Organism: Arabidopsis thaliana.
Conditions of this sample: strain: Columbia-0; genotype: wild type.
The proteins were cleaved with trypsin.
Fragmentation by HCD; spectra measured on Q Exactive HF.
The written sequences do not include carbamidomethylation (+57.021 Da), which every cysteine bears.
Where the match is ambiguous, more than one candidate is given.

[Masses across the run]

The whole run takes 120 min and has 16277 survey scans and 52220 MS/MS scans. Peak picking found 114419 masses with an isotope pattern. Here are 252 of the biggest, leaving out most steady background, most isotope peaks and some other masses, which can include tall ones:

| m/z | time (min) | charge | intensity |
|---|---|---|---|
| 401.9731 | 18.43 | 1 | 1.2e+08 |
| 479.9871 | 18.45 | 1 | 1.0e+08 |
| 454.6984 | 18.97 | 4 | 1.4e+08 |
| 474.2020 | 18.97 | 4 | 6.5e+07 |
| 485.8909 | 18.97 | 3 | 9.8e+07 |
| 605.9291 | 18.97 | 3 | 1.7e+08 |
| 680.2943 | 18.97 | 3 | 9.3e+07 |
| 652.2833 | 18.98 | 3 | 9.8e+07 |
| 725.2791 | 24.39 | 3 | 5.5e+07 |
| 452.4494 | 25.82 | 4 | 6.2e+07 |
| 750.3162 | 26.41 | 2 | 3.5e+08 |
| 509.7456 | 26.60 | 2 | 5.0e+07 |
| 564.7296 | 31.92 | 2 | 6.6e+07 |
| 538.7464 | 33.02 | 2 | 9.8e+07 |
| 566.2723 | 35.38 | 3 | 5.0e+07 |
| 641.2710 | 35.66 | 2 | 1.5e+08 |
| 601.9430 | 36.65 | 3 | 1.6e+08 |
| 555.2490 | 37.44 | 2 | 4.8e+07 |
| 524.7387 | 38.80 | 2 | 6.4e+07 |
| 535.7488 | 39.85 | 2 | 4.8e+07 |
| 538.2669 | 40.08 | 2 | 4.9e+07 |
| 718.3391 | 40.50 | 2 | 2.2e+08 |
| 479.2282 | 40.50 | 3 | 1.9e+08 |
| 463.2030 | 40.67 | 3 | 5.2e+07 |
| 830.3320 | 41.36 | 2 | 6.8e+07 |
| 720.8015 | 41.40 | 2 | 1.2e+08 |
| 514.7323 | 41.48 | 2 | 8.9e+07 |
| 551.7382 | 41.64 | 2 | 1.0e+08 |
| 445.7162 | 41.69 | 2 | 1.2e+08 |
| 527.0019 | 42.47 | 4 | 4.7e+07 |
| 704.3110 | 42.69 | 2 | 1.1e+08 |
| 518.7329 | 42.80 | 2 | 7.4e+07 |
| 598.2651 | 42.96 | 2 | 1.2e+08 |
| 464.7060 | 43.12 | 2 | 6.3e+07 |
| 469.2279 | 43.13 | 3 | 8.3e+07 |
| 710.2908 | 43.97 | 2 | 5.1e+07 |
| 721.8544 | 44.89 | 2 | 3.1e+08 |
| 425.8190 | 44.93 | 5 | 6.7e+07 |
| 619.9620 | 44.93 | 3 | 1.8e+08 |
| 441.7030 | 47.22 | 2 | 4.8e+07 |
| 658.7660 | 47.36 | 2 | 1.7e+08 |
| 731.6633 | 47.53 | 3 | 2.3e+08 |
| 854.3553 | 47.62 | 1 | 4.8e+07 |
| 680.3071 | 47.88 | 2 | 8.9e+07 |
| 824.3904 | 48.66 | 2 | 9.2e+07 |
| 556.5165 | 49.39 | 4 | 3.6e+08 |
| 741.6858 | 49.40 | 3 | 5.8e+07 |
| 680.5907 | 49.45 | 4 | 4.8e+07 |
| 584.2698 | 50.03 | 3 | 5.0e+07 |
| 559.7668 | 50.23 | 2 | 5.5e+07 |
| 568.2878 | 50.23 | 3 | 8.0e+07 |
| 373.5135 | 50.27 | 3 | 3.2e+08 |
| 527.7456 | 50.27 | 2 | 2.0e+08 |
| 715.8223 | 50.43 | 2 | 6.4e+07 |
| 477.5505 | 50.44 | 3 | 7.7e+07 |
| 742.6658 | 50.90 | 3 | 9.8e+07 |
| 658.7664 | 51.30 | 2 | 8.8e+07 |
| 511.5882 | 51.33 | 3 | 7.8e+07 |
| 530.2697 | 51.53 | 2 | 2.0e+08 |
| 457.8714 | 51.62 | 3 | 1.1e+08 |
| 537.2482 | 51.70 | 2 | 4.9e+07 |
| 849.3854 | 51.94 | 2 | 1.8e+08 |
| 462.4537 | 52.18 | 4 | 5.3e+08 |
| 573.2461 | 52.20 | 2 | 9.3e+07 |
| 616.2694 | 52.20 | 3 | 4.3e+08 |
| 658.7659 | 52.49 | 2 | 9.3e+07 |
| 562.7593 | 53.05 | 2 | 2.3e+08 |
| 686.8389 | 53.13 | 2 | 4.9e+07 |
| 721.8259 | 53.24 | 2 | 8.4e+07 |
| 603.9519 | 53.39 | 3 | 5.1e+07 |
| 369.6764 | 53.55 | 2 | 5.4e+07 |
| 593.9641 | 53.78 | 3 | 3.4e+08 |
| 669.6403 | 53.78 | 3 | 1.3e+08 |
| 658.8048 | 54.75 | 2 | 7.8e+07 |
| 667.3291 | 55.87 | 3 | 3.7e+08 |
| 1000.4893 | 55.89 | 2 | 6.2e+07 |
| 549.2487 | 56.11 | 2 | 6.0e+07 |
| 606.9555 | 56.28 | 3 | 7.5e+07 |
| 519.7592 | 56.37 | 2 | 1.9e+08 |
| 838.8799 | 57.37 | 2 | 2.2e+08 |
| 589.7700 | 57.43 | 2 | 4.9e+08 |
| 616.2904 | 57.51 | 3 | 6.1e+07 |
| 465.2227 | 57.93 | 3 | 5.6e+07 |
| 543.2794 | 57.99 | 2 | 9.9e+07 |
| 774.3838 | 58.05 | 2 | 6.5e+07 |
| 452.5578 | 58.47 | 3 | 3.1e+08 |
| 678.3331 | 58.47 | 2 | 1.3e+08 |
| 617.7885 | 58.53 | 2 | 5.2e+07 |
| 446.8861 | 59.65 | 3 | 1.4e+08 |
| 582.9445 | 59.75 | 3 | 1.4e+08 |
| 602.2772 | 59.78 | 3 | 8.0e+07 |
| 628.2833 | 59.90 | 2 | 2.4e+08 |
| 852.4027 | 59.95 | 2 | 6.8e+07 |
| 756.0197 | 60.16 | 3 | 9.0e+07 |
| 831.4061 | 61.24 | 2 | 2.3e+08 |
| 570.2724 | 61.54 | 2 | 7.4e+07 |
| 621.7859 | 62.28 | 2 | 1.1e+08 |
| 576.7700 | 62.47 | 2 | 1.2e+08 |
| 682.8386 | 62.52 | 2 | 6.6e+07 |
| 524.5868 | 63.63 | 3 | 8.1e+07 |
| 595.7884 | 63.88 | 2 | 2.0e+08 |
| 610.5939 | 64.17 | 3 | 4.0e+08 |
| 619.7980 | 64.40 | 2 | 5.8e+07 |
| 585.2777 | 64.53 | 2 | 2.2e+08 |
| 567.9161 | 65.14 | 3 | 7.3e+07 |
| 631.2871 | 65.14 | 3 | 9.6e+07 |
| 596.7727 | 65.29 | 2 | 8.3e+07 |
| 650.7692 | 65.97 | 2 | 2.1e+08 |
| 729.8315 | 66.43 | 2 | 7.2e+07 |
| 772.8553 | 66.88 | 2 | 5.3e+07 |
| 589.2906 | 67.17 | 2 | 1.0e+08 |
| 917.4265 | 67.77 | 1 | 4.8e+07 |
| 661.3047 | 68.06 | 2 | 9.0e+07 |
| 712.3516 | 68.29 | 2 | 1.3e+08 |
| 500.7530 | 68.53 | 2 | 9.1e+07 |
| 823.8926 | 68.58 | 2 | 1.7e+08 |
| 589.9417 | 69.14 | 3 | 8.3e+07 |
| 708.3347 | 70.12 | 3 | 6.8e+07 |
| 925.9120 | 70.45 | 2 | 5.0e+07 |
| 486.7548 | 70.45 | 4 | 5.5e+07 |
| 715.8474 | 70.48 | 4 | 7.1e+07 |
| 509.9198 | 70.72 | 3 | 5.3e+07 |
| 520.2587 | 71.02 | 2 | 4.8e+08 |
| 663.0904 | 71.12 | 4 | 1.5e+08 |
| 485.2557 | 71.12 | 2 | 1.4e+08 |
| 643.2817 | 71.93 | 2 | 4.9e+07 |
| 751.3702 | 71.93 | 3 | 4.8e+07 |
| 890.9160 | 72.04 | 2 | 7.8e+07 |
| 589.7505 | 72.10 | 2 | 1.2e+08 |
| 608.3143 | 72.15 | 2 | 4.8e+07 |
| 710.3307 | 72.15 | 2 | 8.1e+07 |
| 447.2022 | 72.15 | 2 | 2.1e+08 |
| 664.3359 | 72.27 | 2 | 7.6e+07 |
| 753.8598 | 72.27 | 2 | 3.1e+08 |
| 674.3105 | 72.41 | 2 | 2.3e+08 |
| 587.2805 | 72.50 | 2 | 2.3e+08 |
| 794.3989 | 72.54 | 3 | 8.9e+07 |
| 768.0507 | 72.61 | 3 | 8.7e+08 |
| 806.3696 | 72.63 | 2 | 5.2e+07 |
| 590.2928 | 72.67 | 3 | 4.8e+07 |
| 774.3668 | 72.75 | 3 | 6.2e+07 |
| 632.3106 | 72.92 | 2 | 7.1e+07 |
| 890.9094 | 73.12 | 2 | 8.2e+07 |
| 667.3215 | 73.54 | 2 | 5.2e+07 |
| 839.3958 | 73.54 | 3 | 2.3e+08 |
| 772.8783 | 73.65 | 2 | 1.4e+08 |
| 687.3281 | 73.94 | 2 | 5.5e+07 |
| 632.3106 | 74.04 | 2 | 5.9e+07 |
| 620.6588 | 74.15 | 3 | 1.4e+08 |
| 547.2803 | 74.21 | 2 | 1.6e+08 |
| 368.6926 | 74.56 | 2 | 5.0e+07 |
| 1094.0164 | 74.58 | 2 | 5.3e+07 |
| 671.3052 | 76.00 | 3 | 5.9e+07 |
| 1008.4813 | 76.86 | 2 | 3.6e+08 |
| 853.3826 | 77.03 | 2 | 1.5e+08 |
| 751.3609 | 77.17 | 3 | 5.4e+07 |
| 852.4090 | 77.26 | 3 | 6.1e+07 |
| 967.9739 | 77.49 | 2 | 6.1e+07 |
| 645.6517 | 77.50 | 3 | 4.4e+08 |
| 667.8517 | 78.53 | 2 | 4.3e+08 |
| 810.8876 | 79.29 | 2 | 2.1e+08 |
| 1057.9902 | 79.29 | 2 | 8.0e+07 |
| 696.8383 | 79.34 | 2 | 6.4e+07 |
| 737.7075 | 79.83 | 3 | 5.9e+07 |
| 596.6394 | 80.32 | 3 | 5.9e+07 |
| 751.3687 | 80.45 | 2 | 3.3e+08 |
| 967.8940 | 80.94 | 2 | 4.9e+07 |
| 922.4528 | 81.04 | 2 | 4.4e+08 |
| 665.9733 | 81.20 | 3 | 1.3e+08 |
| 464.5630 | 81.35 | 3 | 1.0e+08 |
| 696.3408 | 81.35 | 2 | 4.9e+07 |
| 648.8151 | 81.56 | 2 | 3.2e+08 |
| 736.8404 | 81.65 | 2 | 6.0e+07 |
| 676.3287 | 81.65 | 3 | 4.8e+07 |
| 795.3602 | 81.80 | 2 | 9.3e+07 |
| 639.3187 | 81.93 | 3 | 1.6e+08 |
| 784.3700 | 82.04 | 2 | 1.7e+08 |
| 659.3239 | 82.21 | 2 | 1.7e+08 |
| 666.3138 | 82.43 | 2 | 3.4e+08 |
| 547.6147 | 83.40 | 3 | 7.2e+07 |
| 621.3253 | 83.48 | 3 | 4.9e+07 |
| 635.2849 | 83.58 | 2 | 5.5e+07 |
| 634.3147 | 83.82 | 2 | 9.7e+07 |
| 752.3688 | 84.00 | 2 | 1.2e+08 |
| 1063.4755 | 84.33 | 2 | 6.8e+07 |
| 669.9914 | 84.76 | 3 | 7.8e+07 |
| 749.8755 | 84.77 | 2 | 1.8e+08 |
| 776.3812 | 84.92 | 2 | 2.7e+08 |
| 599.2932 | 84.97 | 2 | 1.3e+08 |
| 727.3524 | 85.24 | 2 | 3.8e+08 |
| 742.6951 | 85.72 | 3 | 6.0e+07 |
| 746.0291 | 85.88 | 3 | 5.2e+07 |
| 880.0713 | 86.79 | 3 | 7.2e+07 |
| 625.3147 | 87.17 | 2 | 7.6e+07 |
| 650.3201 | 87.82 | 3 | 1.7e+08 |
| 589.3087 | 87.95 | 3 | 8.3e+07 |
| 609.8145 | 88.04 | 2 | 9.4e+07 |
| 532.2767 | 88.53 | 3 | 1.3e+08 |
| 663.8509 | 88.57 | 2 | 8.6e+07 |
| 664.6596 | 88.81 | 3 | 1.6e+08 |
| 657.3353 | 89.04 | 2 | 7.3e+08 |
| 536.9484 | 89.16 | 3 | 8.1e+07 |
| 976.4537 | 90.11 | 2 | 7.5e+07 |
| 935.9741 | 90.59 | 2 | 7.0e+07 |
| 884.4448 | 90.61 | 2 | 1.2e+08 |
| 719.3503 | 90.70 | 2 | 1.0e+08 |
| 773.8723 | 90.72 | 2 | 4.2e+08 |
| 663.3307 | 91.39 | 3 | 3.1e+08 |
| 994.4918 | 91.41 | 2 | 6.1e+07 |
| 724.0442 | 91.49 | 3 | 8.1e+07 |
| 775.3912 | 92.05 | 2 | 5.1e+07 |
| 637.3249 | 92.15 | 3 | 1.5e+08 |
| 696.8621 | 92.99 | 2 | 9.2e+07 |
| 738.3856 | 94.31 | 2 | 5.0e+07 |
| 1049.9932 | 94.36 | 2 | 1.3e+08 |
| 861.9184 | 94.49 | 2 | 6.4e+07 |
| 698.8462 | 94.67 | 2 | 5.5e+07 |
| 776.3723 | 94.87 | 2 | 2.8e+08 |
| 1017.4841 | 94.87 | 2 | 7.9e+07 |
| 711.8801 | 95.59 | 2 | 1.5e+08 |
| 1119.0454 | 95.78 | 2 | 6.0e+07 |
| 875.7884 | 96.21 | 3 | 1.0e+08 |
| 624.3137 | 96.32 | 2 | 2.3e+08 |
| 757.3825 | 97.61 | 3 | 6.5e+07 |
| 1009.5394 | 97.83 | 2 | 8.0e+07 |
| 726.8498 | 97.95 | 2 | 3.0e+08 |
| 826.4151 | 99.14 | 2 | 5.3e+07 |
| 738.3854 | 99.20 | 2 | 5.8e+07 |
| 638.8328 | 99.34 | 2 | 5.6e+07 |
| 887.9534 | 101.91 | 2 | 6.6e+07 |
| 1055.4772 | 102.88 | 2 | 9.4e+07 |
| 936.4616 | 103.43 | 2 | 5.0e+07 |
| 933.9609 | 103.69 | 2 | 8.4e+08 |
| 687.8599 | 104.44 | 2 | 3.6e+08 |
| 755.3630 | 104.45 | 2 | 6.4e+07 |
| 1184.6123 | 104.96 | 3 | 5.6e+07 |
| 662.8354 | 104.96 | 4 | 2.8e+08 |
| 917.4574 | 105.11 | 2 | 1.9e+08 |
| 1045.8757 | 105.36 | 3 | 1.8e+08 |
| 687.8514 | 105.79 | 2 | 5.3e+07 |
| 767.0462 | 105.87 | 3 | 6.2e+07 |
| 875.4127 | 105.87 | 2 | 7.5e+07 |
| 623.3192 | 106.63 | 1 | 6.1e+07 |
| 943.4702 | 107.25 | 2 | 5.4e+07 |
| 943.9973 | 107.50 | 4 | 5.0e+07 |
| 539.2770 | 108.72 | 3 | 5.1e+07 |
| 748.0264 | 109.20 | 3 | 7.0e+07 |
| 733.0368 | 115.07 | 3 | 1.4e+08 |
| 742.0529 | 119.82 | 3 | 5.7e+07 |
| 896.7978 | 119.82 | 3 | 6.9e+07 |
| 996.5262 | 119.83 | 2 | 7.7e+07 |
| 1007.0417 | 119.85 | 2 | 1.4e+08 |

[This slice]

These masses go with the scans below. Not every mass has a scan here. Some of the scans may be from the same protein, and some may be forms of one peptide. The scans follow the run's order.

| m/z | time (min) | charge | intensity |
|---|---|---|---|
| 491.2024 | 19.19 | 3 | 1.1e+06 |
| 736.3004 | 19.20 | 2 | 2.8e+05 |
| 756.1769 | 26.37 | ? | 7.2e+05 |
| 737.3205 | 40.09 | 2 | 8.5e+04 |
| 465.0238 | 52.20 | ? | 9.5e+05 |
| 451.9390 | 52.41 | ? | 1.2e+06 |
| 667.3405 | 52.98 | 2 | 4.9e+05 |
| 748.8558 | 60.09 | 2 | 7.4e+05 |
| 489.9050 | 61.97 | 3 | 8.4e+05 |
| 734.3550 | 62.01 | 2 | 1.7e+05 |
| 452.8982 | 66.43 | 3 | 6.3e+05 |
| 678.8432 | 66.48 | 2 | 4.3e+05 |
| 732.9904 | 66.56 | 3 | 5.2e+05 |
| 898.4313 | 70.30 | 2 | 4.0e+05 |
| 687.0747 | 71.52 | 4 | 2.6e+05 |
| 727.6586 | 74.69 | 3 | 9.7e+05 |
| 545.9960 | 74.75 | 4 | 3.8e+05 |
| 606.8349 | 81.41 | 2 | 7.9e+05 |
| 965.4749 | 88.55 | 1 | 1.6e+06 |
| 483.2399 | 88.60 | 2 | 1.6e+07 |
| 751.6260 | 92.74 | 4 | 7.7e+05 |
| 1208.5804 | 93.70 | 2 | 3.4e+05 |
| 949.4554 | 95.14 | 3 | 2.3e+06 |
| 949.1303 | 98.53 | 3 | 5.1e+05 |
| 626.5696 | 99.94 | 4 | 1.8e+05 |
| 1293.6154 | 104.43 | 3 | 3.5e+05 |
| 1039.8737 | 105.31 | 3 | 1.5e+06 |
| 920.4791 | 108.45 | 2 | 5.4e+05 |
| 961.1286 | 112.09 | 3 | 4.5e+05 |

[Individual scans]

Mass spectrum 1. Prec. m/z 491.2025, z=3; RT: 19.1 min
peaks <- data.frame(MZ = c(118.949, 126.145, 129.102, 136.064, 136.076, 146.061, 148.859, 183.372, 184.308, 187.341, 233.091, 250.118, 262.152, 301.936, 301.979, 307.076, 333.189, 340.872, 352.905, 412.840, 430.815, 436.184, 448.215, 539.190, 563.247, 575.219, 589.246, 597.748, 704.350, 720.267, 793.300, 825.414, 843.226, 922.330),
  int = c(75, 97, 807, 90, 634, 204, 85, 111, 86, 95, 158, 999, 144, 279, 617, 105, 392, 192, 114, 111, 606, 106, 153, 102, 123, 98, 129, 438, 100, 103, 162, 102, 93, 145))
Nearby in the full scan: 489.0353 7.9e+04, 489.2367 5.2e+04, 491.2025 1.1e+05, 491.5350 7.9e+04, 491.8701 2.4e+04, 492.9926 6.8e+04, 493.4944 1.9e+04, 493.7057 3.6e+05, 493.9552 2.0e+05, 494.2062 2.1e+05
Match: NYGSKEDDDDASR, very high
What each peak is:
- immonium Y, 136.08
- a_2, 250.12
- y_2, 262.15
- y_3, 333.19
- y_4, 448.22
- y_5, 563.25
- y_11^2, 597.75
- y_7, 793.30
- y_8, 922.33

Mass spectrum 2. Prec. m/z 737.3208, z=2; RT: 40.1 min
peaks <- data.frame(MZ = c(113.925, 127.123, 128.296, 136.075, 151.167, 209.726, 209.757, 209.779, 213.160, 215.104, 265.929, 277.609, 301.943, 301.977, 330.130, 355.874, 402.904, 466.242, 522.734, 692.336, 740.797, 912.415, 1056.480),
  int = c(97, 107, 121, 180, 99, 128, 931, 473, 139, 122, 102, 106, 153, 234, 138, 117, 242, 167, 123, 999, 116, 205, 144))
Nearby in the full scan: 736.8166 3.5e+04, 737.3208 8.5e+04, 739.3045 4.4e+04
Match: VDDSGSGYPEYQR at M+1, very high
What each peak is:
- immonium Y, 136.08
- b_2, 215.10
- b_3, 330.13
- y_3, 466.24
- y_5, 692.34
- y_7, 912.42
- y_9, 1056.48

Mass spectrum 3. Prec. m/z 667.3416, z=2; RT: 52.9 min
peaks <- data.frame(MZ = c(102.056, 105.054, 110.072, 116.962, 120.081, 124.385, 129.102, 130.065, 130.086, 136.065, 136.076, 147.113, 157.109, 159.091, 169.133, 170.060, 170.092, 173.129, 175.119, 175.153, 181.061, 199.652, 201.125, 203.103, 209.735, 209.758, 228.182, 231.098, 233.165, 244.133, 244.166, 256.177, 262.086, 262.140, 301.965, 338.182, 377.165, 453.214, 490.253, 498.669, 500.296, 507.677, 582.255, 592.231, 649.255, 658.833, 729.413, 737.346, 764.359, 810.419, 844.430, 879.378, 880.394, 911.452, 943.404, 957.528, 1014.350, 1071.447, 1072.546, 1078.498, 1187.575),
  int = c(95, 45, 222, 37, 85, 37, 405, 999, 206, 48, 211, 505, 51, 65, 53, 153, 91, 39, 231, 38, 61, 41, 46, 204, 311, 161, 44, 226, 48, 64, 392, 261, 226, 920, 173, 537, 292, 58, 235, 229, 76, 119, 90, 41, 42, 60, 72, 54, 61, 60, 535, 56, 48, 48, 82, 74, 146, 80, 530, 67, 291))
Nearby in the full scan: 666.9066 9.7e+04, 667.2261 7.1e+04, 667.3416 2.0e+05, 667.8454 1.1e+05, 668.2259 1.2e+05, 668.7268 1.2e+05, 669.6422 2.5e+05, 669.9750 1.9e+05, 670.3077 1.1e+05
Match: RVPFTQDIDDK, very high
What each peak is:
- immonium F, 120.08
- y_1-H2O, 129.10
- y_1-NH3, 130.09
- y_1, 147.11
- a_2, 228.18
- y_2-H2O, 244.13
- b_2, 256.18
- y_2, 262.14
- y_3, 377.17
- y_4, 490.25
- b_4, 500.30
- prec-NH3^2, 658.83
- b_6, 729.41
- b_7, 844.43
- b_8, 957.53
- b_9, 1072.55
- y_9, 1078.50
- b_10, 1187.58

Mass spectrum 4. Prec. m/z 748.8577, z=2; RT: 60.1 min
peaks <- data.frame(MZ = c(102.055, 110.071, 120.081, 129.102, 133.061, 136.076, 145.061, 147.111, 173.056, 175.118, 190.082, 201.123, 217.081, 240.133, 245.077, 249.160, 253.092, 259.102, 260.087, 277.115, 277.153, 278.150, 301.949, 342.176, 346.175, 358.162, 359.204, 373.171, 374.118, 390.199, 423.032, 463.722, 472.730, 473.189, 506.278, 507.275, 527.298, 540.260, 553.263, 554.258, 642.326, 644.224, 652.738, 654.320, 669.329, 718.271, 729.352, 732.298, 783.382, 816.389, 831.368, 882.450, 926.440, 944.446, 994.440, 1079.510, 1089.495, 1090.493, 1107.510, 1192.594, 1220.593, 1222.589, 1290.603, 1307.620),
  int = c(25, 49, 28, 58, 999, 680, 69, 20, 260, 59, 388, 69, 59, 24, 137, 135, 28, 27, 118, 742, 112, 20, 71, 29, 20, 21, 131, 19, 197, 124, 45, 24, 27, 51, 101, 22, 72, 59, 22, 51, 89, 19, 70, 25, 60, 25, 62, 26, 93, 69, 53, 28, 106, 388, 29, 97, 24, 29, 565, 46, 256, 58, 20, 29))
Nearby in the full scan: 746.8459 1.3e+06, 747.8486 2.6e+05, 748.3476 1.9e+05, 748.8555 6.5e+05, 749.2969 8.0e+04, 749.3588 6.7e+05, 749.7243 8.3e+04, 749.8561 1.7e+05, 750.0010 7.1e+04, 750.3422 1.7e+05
Match: YLIHDSSQYISGN, very high
What each peak is:
- immonium H, 110.07
- y_1, 133.06
- immonium Y, 136.08
- internal SG, 145.06
- y_2-NH3, 173.06
- y_2, 190.08
- internal IS, 201.12
- a_2, 249.16
- internal HD, 253.09
- y_3-H2O, 259.10
- y_3-NH3, 260.09
- y_3, 277.12
- b_2, 277.15
- y_4-NH3, 373.17
- y_4, 390.20
- b_8-H2O^2, 463.72
- b_8^2, 472.73
- b_4, 527.30
- y_5, 553.26
- b_9^2, 554.26
- b_5, 642.33
- b_11^2, 654.32
- b_6, 729.35
- b_7, 816.39
- b_8-H2O, 926.44
- b_8, 944.45
- a_9, 1079.51
- b_9-H2O, 1089.50
- b_9-NH3, 1090.49
- b_9, 1107.51
- a_10, 1192.59
- b_10, 1220.59
- b_11-NH3, 1290.60
- b_11, 1307.62

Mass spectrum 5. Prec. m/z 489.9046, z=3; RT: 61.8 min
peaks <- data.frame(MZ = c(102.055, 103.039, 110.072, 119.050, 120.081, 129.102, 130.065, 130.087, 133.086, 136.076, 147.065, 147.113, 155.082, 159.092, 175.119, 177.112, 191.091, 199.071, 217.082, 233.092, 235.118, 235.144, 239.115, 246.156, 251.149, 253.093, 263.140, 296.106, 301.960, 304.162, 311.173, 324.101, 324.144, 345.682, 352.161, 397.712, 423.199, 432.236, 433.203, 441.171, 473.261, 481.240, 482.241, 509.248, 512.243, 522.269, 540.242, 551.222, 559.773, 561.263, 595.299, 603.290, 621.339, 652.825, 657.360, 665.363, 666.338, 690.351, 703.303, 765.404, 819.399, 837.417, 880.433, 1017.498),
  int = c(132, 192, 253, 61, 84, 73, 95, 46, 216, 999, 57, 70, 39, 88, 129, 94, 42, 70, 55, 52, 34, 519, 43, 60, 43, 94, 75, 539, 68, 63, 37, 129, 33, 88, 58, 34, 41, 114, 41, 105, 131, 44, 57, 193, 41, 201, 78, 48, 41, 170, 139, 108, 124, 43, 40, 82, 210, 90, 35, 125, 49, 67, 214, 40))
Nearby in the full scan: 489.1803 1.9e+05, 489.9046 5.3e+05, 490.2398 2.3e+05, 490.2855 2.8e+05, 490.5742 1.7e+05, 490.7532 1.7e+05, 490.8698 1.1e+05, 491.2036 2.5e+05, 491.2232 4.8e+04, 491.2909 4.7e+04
Match: YVSTHDVAYWAR, very high
What each peak is:
- immonium H, 110.07
- immonium Y, 136.08
- immonium W, 159.09
- y_1, 175.12
- a_2, 235.14
- internal TH, 239.12
- y_2, 246.16
- internal HD, 253.09
- b_2, 263.14
- b_6^2, 352.16
- internal HDVA, 423.20
- y_3, 432.24
- b_4-H2O, 433.20
- internal STHD, 441.17
- y_8^2, 509.25
- y_9^2, 559.77
- y_4, 595.30
- y_10^2, 603.29
- y_11^2, 652.83
- y_5, 666.34
- b_6, 703.30
- y_6, 765.40
- y_7, 880.43
- y_8, 1017.50

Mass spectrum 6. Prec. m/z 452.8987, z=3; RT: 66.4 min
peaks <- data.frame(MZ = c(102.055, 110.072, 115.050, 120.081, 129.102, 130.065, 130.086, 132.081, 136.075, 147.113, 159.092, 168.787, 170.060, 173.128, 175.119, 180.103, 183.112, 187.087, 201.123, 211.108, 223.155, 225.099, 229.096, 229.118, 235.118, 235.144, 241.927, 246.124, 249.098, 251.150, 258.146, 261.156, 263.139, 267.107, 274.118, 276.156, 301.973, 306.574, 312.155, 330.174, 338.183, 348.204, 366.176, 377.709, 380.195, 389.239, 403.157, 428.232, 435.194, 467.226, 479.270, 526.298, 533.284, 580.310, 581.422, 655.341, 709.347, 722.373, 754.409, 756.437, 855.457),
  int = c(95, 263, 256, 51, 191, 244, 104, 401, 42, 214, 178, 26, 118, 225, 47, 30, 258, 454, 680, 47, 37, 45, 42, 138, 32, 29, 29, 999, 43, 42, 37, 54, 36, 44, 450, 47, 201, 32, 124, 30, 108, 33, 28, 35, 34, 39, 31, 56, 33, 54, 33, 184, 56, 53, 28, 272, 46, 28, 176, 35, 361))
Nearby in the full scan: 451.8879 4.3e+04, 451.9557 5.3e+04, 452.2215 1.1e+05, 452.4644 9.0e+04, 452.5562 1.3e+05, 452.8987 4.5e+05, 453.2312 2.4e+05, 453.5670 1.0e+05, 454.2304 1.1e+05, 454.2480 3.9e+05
Match: SWEVTVEHIEK, very high
What each peak is:
- immonium E, 102.06
- immonium H, 110.07
- y_1-H2O, 129.10
- y_1-NH3, 130.09
- y_1, 147.11
- immonium W, 159.09
- internal VT-CO, 173.13
- internal VT-H2O, 183.11
- internal VT, 201.12
- internal EV-H2O, 211.11
- internal HI-CO, 223.16
- internal EV, 229.12
- a_2, 246.12
- internal EH-H2O, 249.10
- internal HI, 251.15
- y_2-H2O, 258.15
- internal EH, 267.11
- b_2, 274.12
- y_2, 276.16
- internal VEH, 366.18
- y_6^2, 377.71
- internal EHI, 380.20
- y_3, 389.24
- b_3, 403.16
- y_7^2, 428.23
- internal TVEH, 467.23
- y_4, 526.30
- y_9-H2O^2, 533.28
- y_5, 655.34
- y_6, 754.41
- y_7, 855.46

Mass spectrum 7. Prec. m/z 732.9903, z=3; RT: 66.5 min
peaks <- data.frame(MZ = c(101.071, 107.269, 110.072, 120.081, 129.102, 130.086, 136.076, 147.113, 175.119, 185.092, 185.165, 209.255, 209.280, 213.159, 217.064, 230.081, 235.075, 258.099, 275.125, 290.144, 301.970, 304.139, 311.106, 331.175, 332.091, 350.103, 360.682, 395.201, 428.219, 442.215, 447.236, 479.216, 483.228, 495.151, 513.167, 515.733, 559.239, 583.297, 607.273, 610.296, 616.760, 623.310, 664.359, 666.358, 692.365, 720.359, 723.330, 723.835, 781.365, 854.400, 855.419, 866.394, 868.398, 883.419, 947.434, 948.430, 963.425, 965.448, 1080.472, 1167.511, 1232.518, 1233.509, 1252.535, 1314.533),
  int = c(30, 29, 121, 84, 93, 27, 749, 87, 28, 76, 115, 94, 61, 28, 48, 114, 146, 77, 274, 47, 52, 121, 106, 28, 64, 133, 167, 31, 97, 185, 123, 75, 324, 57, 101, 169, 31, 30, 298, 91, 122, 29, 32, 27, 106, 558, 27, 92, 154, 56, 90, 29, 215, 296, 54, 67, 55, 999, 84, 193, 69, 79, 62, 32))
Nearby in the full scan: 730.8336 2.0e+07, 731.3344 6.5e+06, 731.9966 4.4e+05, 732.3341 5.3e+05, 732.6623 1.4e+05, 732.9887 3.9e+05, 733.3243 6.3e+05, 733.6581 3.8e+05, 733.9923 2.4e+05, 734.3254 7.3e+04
Match: HHGFQLYM[Oxidation]SDPSGNYGGWK, very high
What each peak is:
- immonium Q, 101.07
- immonium H, 110.07
- immonium F, 120.08
- y_1-H2O, 129.10
- y_1-NH3, 130.09
- immonium Y, 136.08
- y_1, 147.11
- internal PS, 185.09
- internal M[Oxidation]S-H2O, 217.06
- internal M[Oxidation]S, 235.08
- b_2, 275.13
- b_5^2, 304.14
- internal YM[Oxidation], 311.11
- internal M[Oxidation]SD-H2O, 332.09
- internal M[Oxidation]SD, 350.10
- b_6^2, 360.68
- b_7^2, 442.22
- y_4, 447.24
- b_4, 479.22
- y_9^2, 483.23
- internal YM[Oxidation]SD, 513.17
- b_8^2, 515.73
- b_5, 607.27
- y_5, 610.30
- b_10^2, 616.76
- a_6, 692.37
- b_6, 720.36
- y_7, 781.37
- b_7-NH3, 866.39
- y_8, 868.40
- b_7, 883.42
- y_9-H2O, 947.43
- y_9-NH3, 948.43
- y_9, 965.45
- y_10, 1080.47
- y_11, 1167.51
- b_10, 1232.52
- y_12, 1314.53

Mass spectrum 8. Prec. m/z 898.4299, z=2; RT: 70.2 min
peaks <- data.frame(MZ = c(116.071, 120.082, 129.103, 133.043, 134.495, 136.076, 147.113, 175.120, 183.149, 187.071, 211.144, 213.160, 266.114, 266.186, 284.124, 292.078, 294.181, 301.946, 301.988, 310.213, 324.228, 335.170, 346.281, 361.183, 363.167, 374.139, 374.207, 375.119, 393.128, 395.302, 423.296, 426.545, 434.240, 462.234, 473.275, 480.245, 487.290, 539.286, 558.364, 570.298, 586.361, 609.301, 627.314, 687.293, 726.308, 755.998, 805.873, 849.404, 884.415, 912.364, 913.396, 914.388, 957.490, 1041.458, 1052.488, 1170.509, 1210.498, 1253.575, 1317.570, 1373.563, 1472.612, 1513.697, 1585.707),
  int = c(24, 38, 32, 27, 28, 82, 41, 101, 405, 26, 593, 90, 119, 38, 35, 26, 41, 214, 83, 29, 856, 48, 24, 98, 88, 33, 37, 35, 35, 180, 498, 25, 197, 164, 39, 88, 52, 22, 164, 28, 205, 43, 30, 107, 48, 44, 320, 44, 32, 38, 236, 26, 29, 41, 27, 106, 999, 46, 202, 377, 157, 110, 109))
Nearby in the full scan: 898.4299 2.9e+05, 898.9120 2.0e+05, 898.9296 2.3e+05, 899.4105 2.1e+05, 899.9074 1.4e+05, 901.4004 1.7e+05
Match: PILVYPNSGESYDADR, very high
What each peak is:
- immonium Y, 136.08
- y_1, 175.12
- a_2, 183.15
- internal GE, 187.07
- b_2, 211.14
- internal LV, 213.16
- b_3, 324.23
- y_3, 361.18
- a_4, 395.30
- b_4, 423.30
- internal LVYP, 473.28
- a_5, 558.36
- b_5, 586.36
- y_6, 726.31
- y_8, 912.36
- y_11, 1210.50
- y_12, 1373.56
- y_14, 1585.71

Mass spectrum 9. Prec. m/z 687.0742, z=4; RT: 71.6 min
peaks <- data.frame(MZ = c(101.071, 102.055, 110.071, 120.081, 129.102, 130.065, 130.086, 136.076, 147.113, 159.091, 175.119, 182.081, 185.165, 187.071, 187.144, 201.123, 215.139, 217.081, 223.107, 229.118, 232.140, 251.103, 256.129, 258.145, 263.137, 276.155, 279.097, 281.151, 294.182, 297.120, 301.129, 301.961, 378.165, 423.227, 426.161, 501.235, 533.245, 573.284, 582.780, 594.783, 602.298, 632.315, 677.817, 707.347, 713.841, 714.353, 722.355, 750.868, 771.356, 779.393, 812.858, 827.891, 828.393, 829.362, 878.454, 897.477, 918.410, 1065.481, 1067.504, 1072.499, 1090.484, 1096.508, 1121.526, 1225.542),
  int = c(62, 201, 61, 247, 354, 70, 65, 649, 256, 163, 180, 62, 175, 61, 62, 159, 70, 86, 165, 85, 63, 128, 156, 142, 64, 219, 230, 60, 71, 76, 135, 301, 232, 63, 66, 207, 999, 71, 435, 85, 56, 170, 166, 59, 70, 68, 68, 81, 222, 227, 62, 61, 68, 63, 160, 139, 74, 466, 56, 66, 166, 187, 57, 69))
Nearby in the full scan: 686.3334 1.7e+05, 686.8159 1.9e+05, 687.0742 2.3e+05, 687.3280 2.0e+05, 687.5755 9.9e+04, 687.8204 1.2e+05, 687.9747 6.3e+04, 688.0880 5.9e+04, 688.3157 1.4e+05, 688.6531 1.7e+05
Match: DKESLESETALDYVVPNDHGNNAAR at M+1, high
What each peak is:
- immonium E, 102.06
- immonium H, 110.07
- immonium Y, 136.08
- y_1, 175.12
- internal DYV, 378.17
- y_10^2, 533.25
- b_5, 573.28
- y_11^2, 582.78
- y_6, 602.30
- y_12^2, 632.32
- y_13^2, 713.84
- y_14^2, 771.36
- y_15^2, 827.89
- y_15^2 M+1, 828.39
- b_8, 918.41
- y_10, 1065.48
- b_10, 1090.48

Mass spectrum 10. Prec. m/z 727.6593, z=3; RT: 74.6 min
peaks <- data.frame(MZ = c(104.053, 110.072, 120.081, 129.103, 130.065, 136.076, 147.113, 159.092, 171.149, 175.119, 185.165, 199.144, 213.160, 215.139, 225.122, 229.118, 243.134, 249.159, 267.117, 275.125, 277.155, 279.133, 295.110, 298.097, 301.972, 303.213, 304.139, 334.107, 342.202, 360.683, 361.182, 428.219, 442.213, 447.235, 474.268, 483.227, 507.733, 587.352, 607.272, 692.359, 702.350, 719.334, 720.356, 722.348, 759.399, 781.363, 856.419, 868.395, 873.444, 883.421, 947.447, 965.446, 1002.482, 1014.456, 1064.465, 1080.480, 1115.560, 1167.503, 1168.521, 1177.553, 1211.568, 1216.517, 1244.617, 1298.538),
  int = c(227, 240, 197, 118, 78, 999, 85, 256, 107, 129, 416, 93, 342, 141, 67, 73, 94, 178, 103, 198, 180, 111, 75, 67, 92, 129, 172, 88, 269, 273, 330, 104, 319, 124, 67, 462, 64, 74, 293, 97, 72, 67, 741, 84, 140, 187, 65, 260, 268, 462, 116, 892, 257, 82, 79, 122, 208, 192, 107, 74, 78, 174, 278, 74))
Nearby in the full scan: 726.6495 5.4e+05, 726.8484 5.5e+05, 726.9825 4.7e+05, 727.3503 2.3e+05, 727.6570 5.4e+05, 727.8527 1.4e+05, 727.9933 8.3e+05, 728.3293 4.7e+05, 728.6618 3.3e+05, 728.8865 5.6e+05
Compared with scan 7, the neutral mass is about 15.99 Da lighter. Recurring here: that scan's y_1, y_4, y_7, y_8, y_9, y_9^2, y_10 and y_11. Shifted by that mass, divided by the ion's charge: scan 7's b_8^2 to 507.73, b_10 to 1216.52, y_12 to 1298.54.
Match: HHGFQLYMSDPSGNYGGWK, very high
What each peak is:
- immonium M, 104.05
- immonium H, 110.07
- immonium F, 120.08
- y_1-H2O, 129.10
- immonium Y, 136.08
- y_1, 147.11
- immonium W, 159.09
- internal LY-CO, 249.16
- internal YM-CO, 267.12
- b_2, 275.13
- internal LY, 277.16
- internal YM, 295.11
- b_5^2, 304.14
- internal MSD, 334.11
- b_6^2, 360.68
- b_7^2, 442.21
- y_4, 447.24
- y_9^2, 483.23
- b_8^2, 507.73
- b_5, 607.27
- a_6, 692.36
- b_6-H2O, 702.35
- b_6, 720.36
- y_7, 781.36
- y_8, 868.40
- b_7, 883.42
- y_9, 965.45
- b_8, 1014.46
- y_10, 1080.48
- y_11, 1167.50
- b_10, 1216.52
- y_12, 1298.54

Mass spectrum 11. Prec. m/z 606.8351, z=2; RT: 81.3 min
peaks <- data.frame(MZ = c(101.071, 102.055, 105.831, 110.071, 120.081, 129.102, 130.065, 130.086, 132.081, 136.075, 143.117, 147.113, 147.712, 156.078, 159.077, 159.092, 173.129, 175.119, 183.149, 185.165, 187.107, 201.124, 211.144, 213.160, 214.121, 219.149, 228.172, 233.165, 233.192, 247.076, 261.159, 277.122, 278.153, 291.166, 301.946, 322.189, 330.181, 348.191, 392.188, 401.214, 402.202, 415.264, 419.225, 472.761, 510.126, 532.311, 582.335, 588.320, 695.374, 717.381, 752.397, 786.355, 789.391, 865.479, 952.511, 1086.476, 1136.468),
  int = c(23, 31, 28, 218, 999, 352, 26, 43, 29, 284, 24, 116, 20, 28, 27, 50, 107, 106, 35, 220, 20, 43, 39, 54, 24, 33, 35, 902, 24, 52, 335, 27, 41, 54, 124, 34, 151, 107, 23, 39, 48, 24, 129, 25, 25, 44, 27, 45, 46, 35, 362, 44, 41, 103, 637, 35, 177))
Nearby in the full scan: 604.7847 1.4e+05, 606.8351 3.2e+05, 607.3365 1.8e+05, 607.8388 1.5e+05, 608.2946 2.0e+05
Match: FLSLGYIQGSK, very high
What each peak is:
- immonium Q, 101.07
- immonium F, 120.08
- y_1-H2O, 129.10
- y_1-NH3, 130.09
- immonium Y, 136.08
- y_1, 147.11
- internal LS-CO, 173.13
- internal LS, 201.12
- a_2, 233.17
- b_2, 261.16
- y_3, 291.17
- b_3-H2O, 330.18
- b_3, 348.19
- y_4-H2O, 401.21
- y_4-NH3, 402.20
- y_4, 419.23
- y_5, 532.31
- y_6, 695.37
- y_7, 752.40
- y_8, 865.48
- y_9, 952.51

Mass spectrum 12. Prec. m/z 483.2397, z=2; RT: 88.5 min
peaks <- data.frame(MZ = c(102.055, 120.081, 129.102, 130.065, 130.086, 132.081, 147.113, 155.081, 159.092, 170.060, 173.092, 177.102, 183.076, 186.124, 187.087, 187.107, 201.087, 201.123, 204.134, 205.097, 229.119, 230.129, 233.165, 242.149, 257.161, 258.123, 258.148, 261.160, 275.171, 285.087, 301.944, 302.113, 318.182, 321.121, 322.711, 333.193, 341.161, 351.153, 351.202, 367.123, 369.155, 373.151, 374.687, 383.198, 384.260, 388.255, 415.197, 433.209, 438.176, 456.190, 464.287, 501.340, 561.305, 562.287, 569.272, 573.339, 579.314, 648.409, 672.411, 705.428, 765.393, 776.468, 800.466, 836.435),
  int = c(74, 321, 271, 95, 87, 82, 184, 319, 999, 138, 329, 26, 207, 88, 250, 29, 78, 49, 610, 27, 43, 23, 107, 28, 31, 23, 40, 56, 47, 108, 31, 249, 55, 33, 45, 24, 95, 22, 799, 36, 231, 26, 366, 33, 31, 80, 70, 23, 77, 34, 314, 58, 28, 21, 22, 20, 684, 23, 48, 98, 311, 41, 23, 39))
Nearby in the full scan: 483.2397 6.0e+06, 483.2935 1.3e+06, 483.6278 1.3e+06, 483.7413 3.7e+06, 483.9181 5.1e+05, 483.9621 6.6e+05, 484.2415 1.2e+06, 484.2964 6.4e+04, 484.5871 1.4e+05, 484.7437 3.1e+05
Match: EAWDIFGK, very high
What each peak is:
- a_1, 102.06
- immonium F, 120.08
- y_1-H2O, 129.10
- y_1-NH3, 130.09
- y_1, 147.11
- immonium W, 159.09
- a_2, 173.09
- internal FG-CO, 177.10
- b_2-H2O, 183.08
- y_2-H2O, 186.12
- y_2-NH3, 187.11
- b_2, 201.09
- internal DI-CO, 201.12
- y_2, 204.13
- internal FG, 205.10
- internal DI, 229.12
- internal AW-CO, 230.13
- internal AW, 258.12
- internal WD, 302.11
- internal IFG, 318.18
- y_3-H2O, 333.19
- y_3, 351.20
- b_3-H2O, 369.16
- internal AWD, 373.15
- y_6-NH3^2, 374.69
- y_6^2, 383.20
- internal WDI, 415.20
- internal DIFG, 433.21
- y_4, 464.29
- y_5-H2O, 561.31
- y_5-NH3, 562.29
- y_5, 579.31
- y_6, 765.39
- y_7, 836.44
Probably mixed in: FLKPSVAGFLLQK [z=3] - b_2 261.16, y_2 275.17, y_3 388.26, y_4 501.34, b_5 573.34, y_5 648.41, b_6 672.41, y_6 705.43, y_7 776.47, b_8 800.47

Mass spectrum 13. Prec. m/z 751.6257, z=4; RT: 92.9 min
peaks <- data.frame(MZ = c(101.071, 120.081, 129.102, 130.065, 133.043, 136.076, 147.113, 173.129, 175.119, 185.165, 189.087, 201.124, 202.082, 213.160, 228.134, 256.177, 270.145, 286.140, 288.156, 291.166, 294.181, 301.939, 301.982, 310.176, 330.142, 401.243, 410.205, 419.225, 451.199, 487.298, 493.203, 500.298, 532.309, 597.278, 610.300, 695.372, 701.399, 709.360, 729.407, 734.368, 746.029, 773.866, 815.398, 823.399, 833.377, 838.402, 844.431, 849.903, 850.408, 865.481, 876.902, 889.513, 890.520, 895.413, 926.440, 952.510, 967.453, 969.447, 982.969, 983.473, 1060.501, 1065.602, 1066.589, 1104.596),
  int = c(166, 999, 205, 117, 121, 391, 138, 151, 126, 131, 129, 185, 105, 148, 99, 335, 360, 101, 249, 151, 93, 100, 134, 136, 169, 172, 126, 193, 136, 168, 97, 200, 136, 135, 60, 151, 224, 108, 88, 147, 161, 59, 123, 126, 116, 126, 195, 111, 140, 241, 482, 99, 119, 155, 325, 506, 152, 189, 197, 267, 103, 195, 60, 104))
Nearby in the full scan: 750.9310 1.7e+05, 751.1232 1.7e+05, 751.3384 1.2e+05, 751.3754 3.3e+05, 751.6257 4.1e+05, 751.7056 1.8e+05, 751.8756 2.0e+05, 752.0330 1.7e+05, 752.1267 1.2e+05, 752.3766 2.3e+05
Match: RVPFTQDIDDKEANCFLSLGYIQGSK at M+2, very high
What each peak is:
- immonium Q, 101.07
- b_2-NH3^2, 120.08
- y_1-H2O, 129.10
- immonium C(cam), 133.04
- immonium Y, 136.08
- y_1, 147.11
- b_2, 256.18
- y_3, 291.17
- y_4, 419.23
- b_4, 500.30
- y_5, 532.31
- b_15^3, 597.28
- y_6, 695.37
- b_6, 729.41
- b_14^2, 815.40
- b_7, 844.43
- y_8, 865.48
- b_15^2, 895.41
- y_9, 952.51
- b_18-NH3^2, 1060.50
- y_10, 1065.60

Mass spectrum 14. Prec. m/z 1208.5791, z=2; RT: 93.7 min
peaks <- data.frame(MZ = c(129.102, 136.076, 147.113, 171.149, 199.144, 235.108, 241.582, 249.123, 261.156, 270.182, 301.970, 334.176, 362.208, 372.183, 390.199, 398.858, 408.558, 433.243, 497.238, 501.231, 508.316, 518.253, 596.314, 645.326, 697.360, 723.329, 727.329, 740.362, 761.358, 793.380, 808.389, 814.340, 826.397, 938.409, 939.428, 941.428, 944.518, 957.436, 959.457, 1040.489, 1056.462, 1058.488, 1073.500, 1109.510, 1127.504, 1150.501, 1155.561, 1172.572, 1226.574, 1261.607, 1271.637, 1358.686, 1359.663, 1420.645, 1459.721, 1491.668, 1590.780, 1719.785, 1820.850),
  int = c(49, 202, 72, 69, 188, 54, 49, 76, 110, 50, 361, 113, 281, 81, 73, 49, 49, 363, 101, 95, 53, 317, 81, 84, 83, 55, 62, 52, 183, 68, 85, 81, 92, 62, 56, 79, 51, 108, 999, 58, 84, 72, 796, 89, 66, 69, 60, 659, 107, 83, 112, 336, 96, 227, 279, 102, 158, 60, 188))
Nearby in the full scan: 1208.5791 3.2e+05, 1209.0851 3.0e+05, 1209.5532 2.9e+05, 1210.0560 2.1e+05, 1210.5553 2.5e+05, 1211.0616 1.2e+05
Match: VVYAYTEMTSVVNPTGWQENK, very high
What each peak is:
- y_1-H2O, 129.10
- immonium Y, 136.08
- y_1, 147.11
- a_2, 171.15
- b_2, 199.14
- internal YA, 235.11
- y_2, 261.16
- internal VYA, 334.18
- b_3, 362.21
- y_3-H2O, 372.18
- y_3, 390.20
- b_4, 433.24
- internal VYAY, 497.24
- y_4-NH3, 501.23
- y_4, 518.25
- b_5, 596.31
- b_6, 697.36
- y_6, 761.36
- b_7-H2O, 808.39
- b_7, 826.40
- b_8-H2O, 939.43
- b_8, 957.44
- y_8, 959.46
- b_9-H2O, 1040.49
- y_9-NH3, 1056.46
- b_9, 1058.49
- y_9, 1073.50
- y_19^2, 1109.51
- b_10-H2O, 1127.50
- y_10, 1172.57
- b_11-H2O, 1226.57
- y_11, 1271.64
- y_12, 1358.69
- y_13, 1459.72
- y_14, 1590.78
- y_15, 1719.79
- y_16, 1820.85

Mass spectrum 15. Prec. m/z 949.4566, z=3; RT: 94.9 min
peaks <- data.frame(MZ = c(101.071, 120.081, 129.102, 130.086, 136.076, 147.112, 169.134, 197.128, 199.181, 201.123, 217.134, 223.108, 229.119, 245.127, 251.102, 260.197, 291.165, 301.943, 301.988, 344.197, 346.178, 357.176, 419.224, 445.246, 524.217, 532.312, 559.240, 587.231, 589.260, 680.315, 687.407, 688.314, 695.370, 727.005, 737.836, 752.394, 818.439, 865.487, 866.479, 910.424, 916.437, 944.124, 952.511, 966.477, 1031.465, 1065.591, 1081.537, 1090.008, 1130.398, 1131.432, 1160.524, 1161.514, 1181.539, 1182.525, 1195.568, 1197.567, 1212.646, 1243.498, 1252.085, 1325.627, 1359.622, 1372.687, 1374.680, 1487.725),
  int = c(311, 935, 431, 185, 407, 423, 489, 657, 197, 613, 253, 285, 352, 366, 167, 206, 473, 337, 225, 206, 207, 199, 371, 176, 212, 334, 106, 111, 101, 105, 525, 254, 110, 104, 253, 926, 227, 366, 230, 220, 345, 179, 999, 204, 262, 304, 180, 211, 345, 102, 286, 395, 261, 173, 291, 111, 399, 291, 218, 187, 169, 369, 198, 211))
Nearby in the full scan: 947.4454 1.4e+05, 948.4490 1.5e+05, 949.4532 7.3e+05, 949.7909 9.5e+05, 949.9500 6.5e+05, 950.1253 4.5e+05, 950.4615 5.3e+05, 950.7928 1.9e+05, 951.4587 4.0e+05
Compared with scan 11, this peptide measures about 1633.69 Da heavier. The peaks in common include scan 11's y_1, y_3, y_4, y_5, y_6, y_7, y_8 and y_9.
Match: VPFTQDIDDKEAN[Deamidated]CFLSLGYIQGSK, very high
What each peak is:
- immonium Q, 101.07
- immonium F, 120.08
- y_1-H2O, 129.10
- y_1-NH3, 130.09
- immonium Y, 136.08
- y_1, 147.11
- a_2, 169.13
- b_2, 197.13
- internal LS, 201.12
- internal PF-CO, 217.13
- internal DI, 229.12
- internal PF, 245.13
- y_3, 291.17
- b_3, 344.20
- internal PFT, 346.18
- internal QDI, 357.18
- y_4, 419.22
- b_4, 445.25
- y_5, 532.31
- internal PFTQD, 589.26
- b_12^2, 680.32
- y_6, 695.37
- b_13^2, 737.84
- y_7, 752.39
- y_8, 865.49
- b_8, 916.44
- y_9, 952.51
- b_9, 1031.47
- y_10, 1065.59
- y_11, 1212.65
- y_22^2, 1252.09
- y_23^2, 1325.63
- b_12, 1359.62
- y_12, 1372.69
- y_13, 1487.73

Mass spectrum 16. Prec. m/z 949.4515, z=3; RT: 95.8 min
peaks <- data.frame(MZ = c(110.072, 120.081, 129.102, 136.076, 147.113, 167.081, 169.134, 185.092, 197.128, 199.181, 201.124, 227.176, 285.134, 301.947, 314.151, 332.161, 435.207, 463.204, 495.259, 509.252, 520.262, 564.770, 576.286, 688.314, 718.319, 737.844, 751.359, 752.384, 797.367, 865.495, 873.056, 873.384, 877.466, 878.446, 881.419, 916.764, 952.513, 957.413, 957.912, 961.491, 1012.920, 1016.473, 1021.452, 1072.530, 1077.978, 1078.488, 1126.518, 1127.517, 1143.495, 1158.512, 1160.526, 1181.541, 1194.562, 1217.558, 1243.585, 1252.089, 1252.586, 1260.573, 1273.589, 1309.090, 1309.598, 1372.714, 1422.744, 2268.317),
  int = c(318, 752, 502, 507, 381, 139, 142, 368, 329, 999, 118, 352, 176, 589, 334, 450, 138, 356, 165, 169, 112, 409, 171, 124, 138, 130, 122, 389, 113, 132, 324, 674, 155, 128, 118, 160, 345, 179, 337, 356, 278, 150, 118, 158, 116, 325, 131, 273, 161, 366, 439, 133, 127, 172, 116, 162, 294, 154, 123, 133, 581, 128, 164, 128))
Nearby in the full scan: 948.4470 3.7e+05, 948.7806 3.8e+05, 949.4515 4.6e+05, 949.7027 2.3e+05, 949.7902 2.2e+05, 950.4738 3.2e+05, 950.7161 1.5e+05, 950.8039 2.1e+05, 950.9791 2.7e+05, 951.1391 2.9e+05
Match: VPFTQDIDDKEAN[Deamidated]CFLSLGYIQGSK, low or VPFTQ[Deamidated]DIDDKEANCFLSLGYIQGSK, very low
What each peak is (first sequence):
- immonium F, 120.08
- y_1-H2O, 129.10
- immonium Y, 136.08
- y_1, 147.11
- a_2, 169.13
- b_2, 197.13
- b_13^2, 737.84
- y_7, 752.38
- y_9, 952.51
- y_22-NH3^2, 1243.59
- y_22^2, 1252.09
- y_22^2 M+1, 1252.59
- y_12, 1372.71

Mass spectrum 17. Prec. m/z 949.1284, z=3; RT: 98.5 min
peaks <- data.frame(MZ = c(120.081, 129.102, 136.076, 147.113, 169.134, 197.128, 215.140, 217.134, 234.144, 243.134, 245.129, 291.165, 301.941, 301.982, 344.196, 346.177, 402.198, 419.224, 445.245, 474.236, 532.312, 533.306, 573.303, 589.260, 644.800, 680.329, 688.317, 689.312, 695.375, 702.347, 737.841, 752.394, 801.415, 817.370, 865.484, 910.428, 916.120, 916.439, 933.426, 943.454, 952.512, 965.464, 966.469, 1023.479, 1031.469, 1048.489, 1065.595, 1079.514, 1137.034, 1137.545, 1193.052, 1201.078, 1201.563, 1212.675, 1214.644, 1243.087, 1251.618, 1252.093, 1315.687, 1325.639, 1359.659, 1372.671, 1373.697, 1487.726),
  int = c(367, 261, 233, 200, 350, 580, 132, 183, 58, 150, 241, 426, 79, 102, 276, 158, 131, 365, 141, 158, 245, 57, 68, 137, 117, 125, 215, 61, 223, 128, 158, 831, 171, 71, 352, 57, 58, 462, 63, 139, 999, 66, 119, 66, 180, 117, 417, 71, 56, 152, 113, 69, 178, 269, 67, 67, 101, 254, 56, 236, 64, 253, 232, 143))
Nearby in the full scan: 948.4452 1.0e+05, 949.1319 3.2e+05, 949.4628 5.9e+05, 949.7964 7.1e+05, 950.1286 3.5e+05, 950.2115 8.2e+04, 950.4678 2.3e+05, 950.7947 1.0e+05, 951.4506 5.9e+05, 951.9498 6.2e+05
Against scan 15, the neutral mass is about 0.98 Da lighter. The peaks in common include scan 15's y_4, y_5, y_6, y_7, y_8, y_9, y_10 and y_12. Moved by the same mass, divided by the ion's charge: scan 15's y_22^2 to 1251.62.
Match: VPFTQDIDDKEANCFLSLGYIQGSK, very high
What each peak is:
- immonium F, 120.08
- y_1-H2O, 129.10
- immonium Y, 136.08
- y_1, 147.11
- a_2, 169.13
- b_2, 197.13
- internal PF-CO, 217.13
- y_2, 234.14
- internal PF, 245.13
- y_3, 291.17
- b_3, 344.20
- internal PFT, 346.18
- y_4-NH3, 402.20
- y_4, 419.22
- b_4, 445.25
- internal PFTQ, 474.24
- y_5, 532.31
- y_10^2, 533.31
- b_5, 573.30
- internal PFTQD, 589.26
- b_11^2, 644.80
- b_12^2, 680.33
- b_6, 688.32
- y_6, 695.38
- internal PFTQDI, 702.35
- y_7, 752.39
- b_7, 801.42
- b_14^2, 817.37
- y_8, 865.48
- b_8, 916.44
- prec-NH3^3, 943.45
- y_9, 952.51
- y_17^2, 965.46
- b_9, 1031.47
- y_10, 1065.60
- y_19^2, 1079.51
- y_20^2, 1137.03
- y_21^2, 1201.08
- y_11, 1212.68
- y_22-NH3^2, 1243.09
- y_22^2, 1251.62
- b_12, 1359.66
- y_12, 1372.67

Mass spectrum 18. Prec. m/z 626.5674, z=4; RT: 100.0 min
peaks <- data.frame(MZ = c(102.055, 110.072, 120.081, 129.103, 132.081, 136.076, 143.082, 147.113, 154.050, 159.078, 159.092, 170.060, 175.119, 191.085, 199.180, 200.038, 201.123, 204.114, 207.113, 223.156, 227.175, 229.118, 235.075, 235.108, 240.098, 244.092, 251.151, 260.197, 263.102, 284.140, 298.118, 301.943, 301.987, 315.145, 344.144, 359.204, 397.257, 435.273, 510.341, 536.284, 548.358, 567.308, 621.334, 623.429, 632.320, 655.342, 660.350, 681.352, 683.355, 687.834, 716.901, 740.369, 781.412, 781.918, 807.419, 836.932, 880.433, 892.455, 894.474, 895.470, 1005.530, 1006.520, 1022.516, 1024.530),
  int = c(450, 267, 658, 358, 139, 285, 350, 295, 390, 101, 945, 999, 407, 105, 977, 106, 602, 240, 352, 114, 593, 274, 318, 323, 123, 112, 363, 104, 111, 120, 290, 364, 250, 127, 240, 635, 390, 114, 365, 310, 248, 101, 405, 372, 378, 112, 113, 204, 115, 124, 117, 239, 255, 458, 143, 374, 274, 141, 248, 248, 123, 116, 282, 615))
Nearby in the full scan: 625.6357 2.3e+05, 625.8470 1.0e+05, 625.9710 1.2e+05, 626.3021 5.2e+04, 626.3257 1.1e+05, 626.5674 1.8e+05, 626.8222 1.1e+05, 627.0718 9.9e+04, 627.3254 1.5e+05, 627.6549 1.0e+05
Match: HIVDAFGASLVEPWLANHADPSR at M+1, moderate
What each peak is:
- immonium E, 102.06
- immonium H, 110.07
- immonium F, 120.08
- immonium W, 159.09
- y_1, 175.12
- a_2, 223.16
- b_2, 251.15
- y_3, 359.20
- b_5, 536.28
- y_11^2, 632.32
- b_6, 683.36
- y_12-H2O^2, 687.83
- b_7, 740.37
- b_9-H2O, 880.43
- b_19-NH3^2, 1006.52

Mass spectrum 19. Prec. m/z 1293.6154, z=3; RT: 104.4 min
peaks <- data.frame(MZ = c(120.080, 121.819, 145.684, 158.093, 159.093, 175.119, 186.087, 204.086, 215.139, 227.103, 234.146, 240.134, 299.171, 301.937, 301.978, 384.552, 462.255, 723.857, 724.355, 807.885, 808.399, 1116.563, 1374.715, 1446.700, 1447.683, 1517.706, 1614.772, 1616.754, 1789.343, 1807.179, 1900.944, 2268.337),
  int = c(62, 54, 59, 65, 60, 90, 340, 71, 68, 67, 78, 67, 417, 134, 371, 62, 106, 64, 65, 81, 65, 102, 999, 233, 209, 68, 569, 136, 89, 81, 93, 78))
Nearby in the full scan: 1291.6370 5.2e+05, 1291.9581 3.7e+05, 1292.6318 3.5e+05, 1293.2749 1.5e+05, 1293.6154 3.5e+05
Match: WDLHMGQTSTSSVLTNSASTSAPAPAMQEWEIDLSK at M+2, low
What each peak is:
- immonium W, 159.09
- y_2, 234.15
- internal APA, 240.13
- y_4, 462.26
- y_12^2, 723.86
- y_12^2 M+1, 724.36
- y_14^2, 807.89
- y_12, 1446.70
- y_13, 1517.71
- y_14, 1614.77

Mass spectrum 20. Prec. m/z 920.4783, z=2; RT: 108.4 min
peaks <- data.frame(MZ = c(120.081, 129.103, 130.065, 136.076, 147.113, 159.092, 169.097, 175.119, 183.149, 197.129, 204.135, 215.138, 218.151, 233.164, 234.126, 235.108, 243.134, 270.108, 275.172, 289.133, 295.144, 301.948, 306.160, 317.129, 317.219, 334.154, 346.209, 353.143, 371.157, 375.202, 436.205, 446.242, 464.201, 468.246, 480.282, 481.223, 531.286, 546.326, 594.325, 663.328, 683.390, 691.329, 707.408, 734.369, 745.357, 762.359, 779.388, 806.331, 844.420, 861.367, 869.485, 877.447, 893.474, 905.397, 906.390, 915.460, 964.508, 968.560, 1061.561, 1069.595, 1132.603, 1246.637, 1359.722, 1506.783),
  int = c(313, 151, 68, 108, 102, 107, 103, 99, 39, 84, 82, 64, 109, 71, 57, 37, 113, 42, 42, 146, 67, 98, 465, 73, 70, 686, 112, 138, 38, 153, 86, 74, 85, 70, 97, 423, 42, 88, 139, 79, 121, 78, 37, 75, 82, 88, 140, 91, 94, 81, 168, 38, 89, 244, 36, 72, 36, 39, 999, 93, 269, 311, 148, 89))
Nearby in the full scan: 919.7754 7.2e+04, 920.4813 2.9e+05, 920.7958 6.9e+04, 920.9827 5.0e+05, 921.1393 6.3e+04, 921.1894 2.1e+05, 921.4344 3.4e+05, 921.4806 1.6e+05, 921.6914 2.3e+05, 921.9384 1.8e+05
Match: WFFLNAPAGEINYVAK, very high
What each peak is:
- immonium F, 120.08
- y_1-H2O, 129.10
- immonium Y, 136.08
- y_1, 147.11
- immonium W, 159.09
- internal AP, 169.10
- internal EI-CO, 215.14
- y_2, 218.15
- internal EI, 243.13
- internal FF, 295.14
- a_2, 306.16
- y_3, 317.22
- b_2, 334.15
- internal FLN, 375.20
- internal FLNA, 446.24
- internal PAGEI, 468.25
- y_4, 480.28
- b_3, 481.22
- y_10^2, 531.29
- y_5, 594.33
- b_5-NH3, 691.33
- y_6, 707.41
- b_6-NH3, 762.36
- b_6, 779.39
- y_8, 893.47
- y_9, 964.51
- y_10, 1061.56
- y_11, 1132.60
- b_11, 1246.64
- y_13, 1359.72
- y_14, 1506.78

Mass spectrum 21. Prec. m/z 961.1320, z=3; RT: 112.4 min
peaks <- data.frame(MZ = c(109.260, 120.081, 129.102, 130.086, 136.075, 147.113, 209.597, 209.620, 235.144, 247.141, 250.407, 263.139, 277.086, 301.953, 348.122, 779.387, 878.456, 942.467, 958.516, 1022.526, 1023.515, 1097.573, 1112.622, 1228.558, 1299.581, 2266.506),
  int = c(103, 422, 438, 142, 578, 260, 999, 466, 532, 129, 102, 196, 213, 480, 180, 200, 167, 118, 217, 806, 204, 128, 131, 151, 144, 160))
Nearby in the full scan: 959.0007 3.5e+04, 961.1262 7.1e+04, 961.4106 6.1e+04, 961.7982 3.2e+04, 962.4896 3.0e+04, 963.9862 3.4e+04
Match: no peptide assigned

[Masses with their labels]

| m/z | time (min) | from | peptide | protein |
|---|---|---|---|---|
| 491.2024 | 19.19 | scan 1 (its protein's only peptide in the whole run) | NYGSKEDDDDASR | Uncharacterized protein (F4K6Z1) (rests on one peptide) |
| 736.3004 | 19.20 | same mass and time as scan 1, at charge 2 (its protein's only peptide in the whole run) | NYGSKEDDDDASR | Uncharacterized protein (F4K6Z1) (rests on one peptide) |
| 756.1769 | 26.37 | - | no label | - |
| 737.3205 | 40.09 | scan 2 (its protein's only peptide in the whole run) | VDDSGSGYPEYQR at M+1 | IRE4 (rests on one peptide) |
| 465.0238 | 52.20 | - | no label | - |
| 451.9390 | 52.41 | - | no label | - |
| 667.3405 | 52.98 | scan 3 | RVPFTQDIDDK | PME48 (or a close relative) |
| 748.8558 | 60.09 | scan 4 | YLIHDSSQYISGN | hypothetical protein (A0A7G2EVA4) |
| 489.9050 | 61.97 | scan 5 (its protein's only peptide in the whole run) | YVSTHDVAYWAR | TPS5 (rests on one peptide) |
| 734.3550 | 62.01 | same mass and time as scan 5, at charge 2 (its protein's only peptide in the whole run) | YVSTHDVAYWAR | TPS5 (rests on one peptide) |
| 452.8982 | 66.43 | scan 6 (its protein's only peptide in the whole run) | SWEVTVEHIEK | At4g04670 (rests on one peptide) |
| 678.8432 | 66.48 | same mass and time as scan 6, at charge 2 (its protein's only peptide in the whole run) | SWEVTVEHIEK | At4g04670 (rests on one peptide) |
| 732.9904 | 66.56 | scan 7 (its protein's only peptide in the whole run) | HHGFQLYM[Oxidation]SDPSGNYGGWK | PAC1 (rests on one peptide) |
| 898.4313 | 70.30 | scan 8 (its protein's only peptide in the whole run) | PILVYPNSGESYDADR | hypothetical protein (A0A7G2EX61) (rests on one peptide) |
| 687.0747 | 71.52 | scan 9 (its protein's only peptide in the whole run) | DKESLESETALDYVVPNDHGNNAAR at M+1 | IRE4 (rests on one peptide) |
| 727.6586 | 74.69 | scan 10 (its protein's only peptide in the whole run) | HHGFQLYMSDPSGNYGGWK | PAC1 (rests on one peptide) |
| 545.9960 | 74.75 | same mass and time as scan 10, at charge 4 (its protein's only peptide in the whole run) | HHGFQLYMSDPSGNYGGWK | PAC1 (rests on one peptide) |
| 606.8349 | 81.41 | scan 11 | FLSLGYIQGSK | PME48 (or a close relative) |
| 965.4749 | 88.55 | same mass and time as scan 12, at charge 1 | EAWDIFGK | hypothetical protein (A0A7G2EVA4) |
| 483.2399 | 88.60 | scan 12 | EAWDIFGK | hypothetical protein (A0A7G2EVA4) |
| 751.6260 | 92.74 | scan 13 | RVPFTQDIDDKEANCFLSLGYIQGSK at M+2 | PME48 |
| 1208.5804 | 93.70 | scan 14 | VVYAYTEMTSVVNPTGWQENK | PME48 (or a close relative) |
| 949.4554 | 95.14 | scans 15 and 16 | VPFTQDIDDKEAN[Deamidated]CFLSLGYIQGSK | PME48 |
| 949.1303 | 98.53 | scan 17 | VPFTQDIDDKEANCFLSLGYIQGSK | PME48 |
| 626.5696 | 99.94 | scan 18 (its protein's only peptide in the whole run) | HIVDAFGASLVEPWLANHADPSR at M+1 (uncertain) | CXE11, if the peptide is right (rests on one peptide) |
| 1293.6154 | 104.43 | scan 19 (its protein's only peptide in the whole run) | WDLHMGQTSTSSVLTNSASTSAPAPAMQEWEIDLSK at M+2 (uncertain) | hypothetical protein (A0A7G2EX61), if the peptide is right (rests on one peptide) |
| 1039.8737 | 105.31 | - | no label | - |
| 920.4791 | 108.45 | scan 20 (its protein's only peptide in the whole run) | WFFLNAPAGEINYVAK | At3g05520 (rests on one peptide) |
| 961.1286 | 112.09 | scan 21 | no label | - |

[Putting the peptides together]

- Scans 2 and 9: 2 peptides of Probable serine/threonine protein kinase IRE4 (IRE4, F4HPN2). These scans cover residues 303-315 and 326-350 of its 1042 residues.
- Scans 3, 11, 13, 14, 15 and 17: 5 peptides of Probable pectinesterase 48 (PME48, Q9LY19). These scans cover residues 283-303 and 328-353 of its 361 residues. 3 of the peptides could also come from a close relative. Scan 16 may belong here too.
- Scans 4 and 12: 2 peptides of hypothetical protein (AT9943_LOCUS13690, A0A7G2EVA4). These scans cover residues 93-100 and 248-260 of its 411 residues.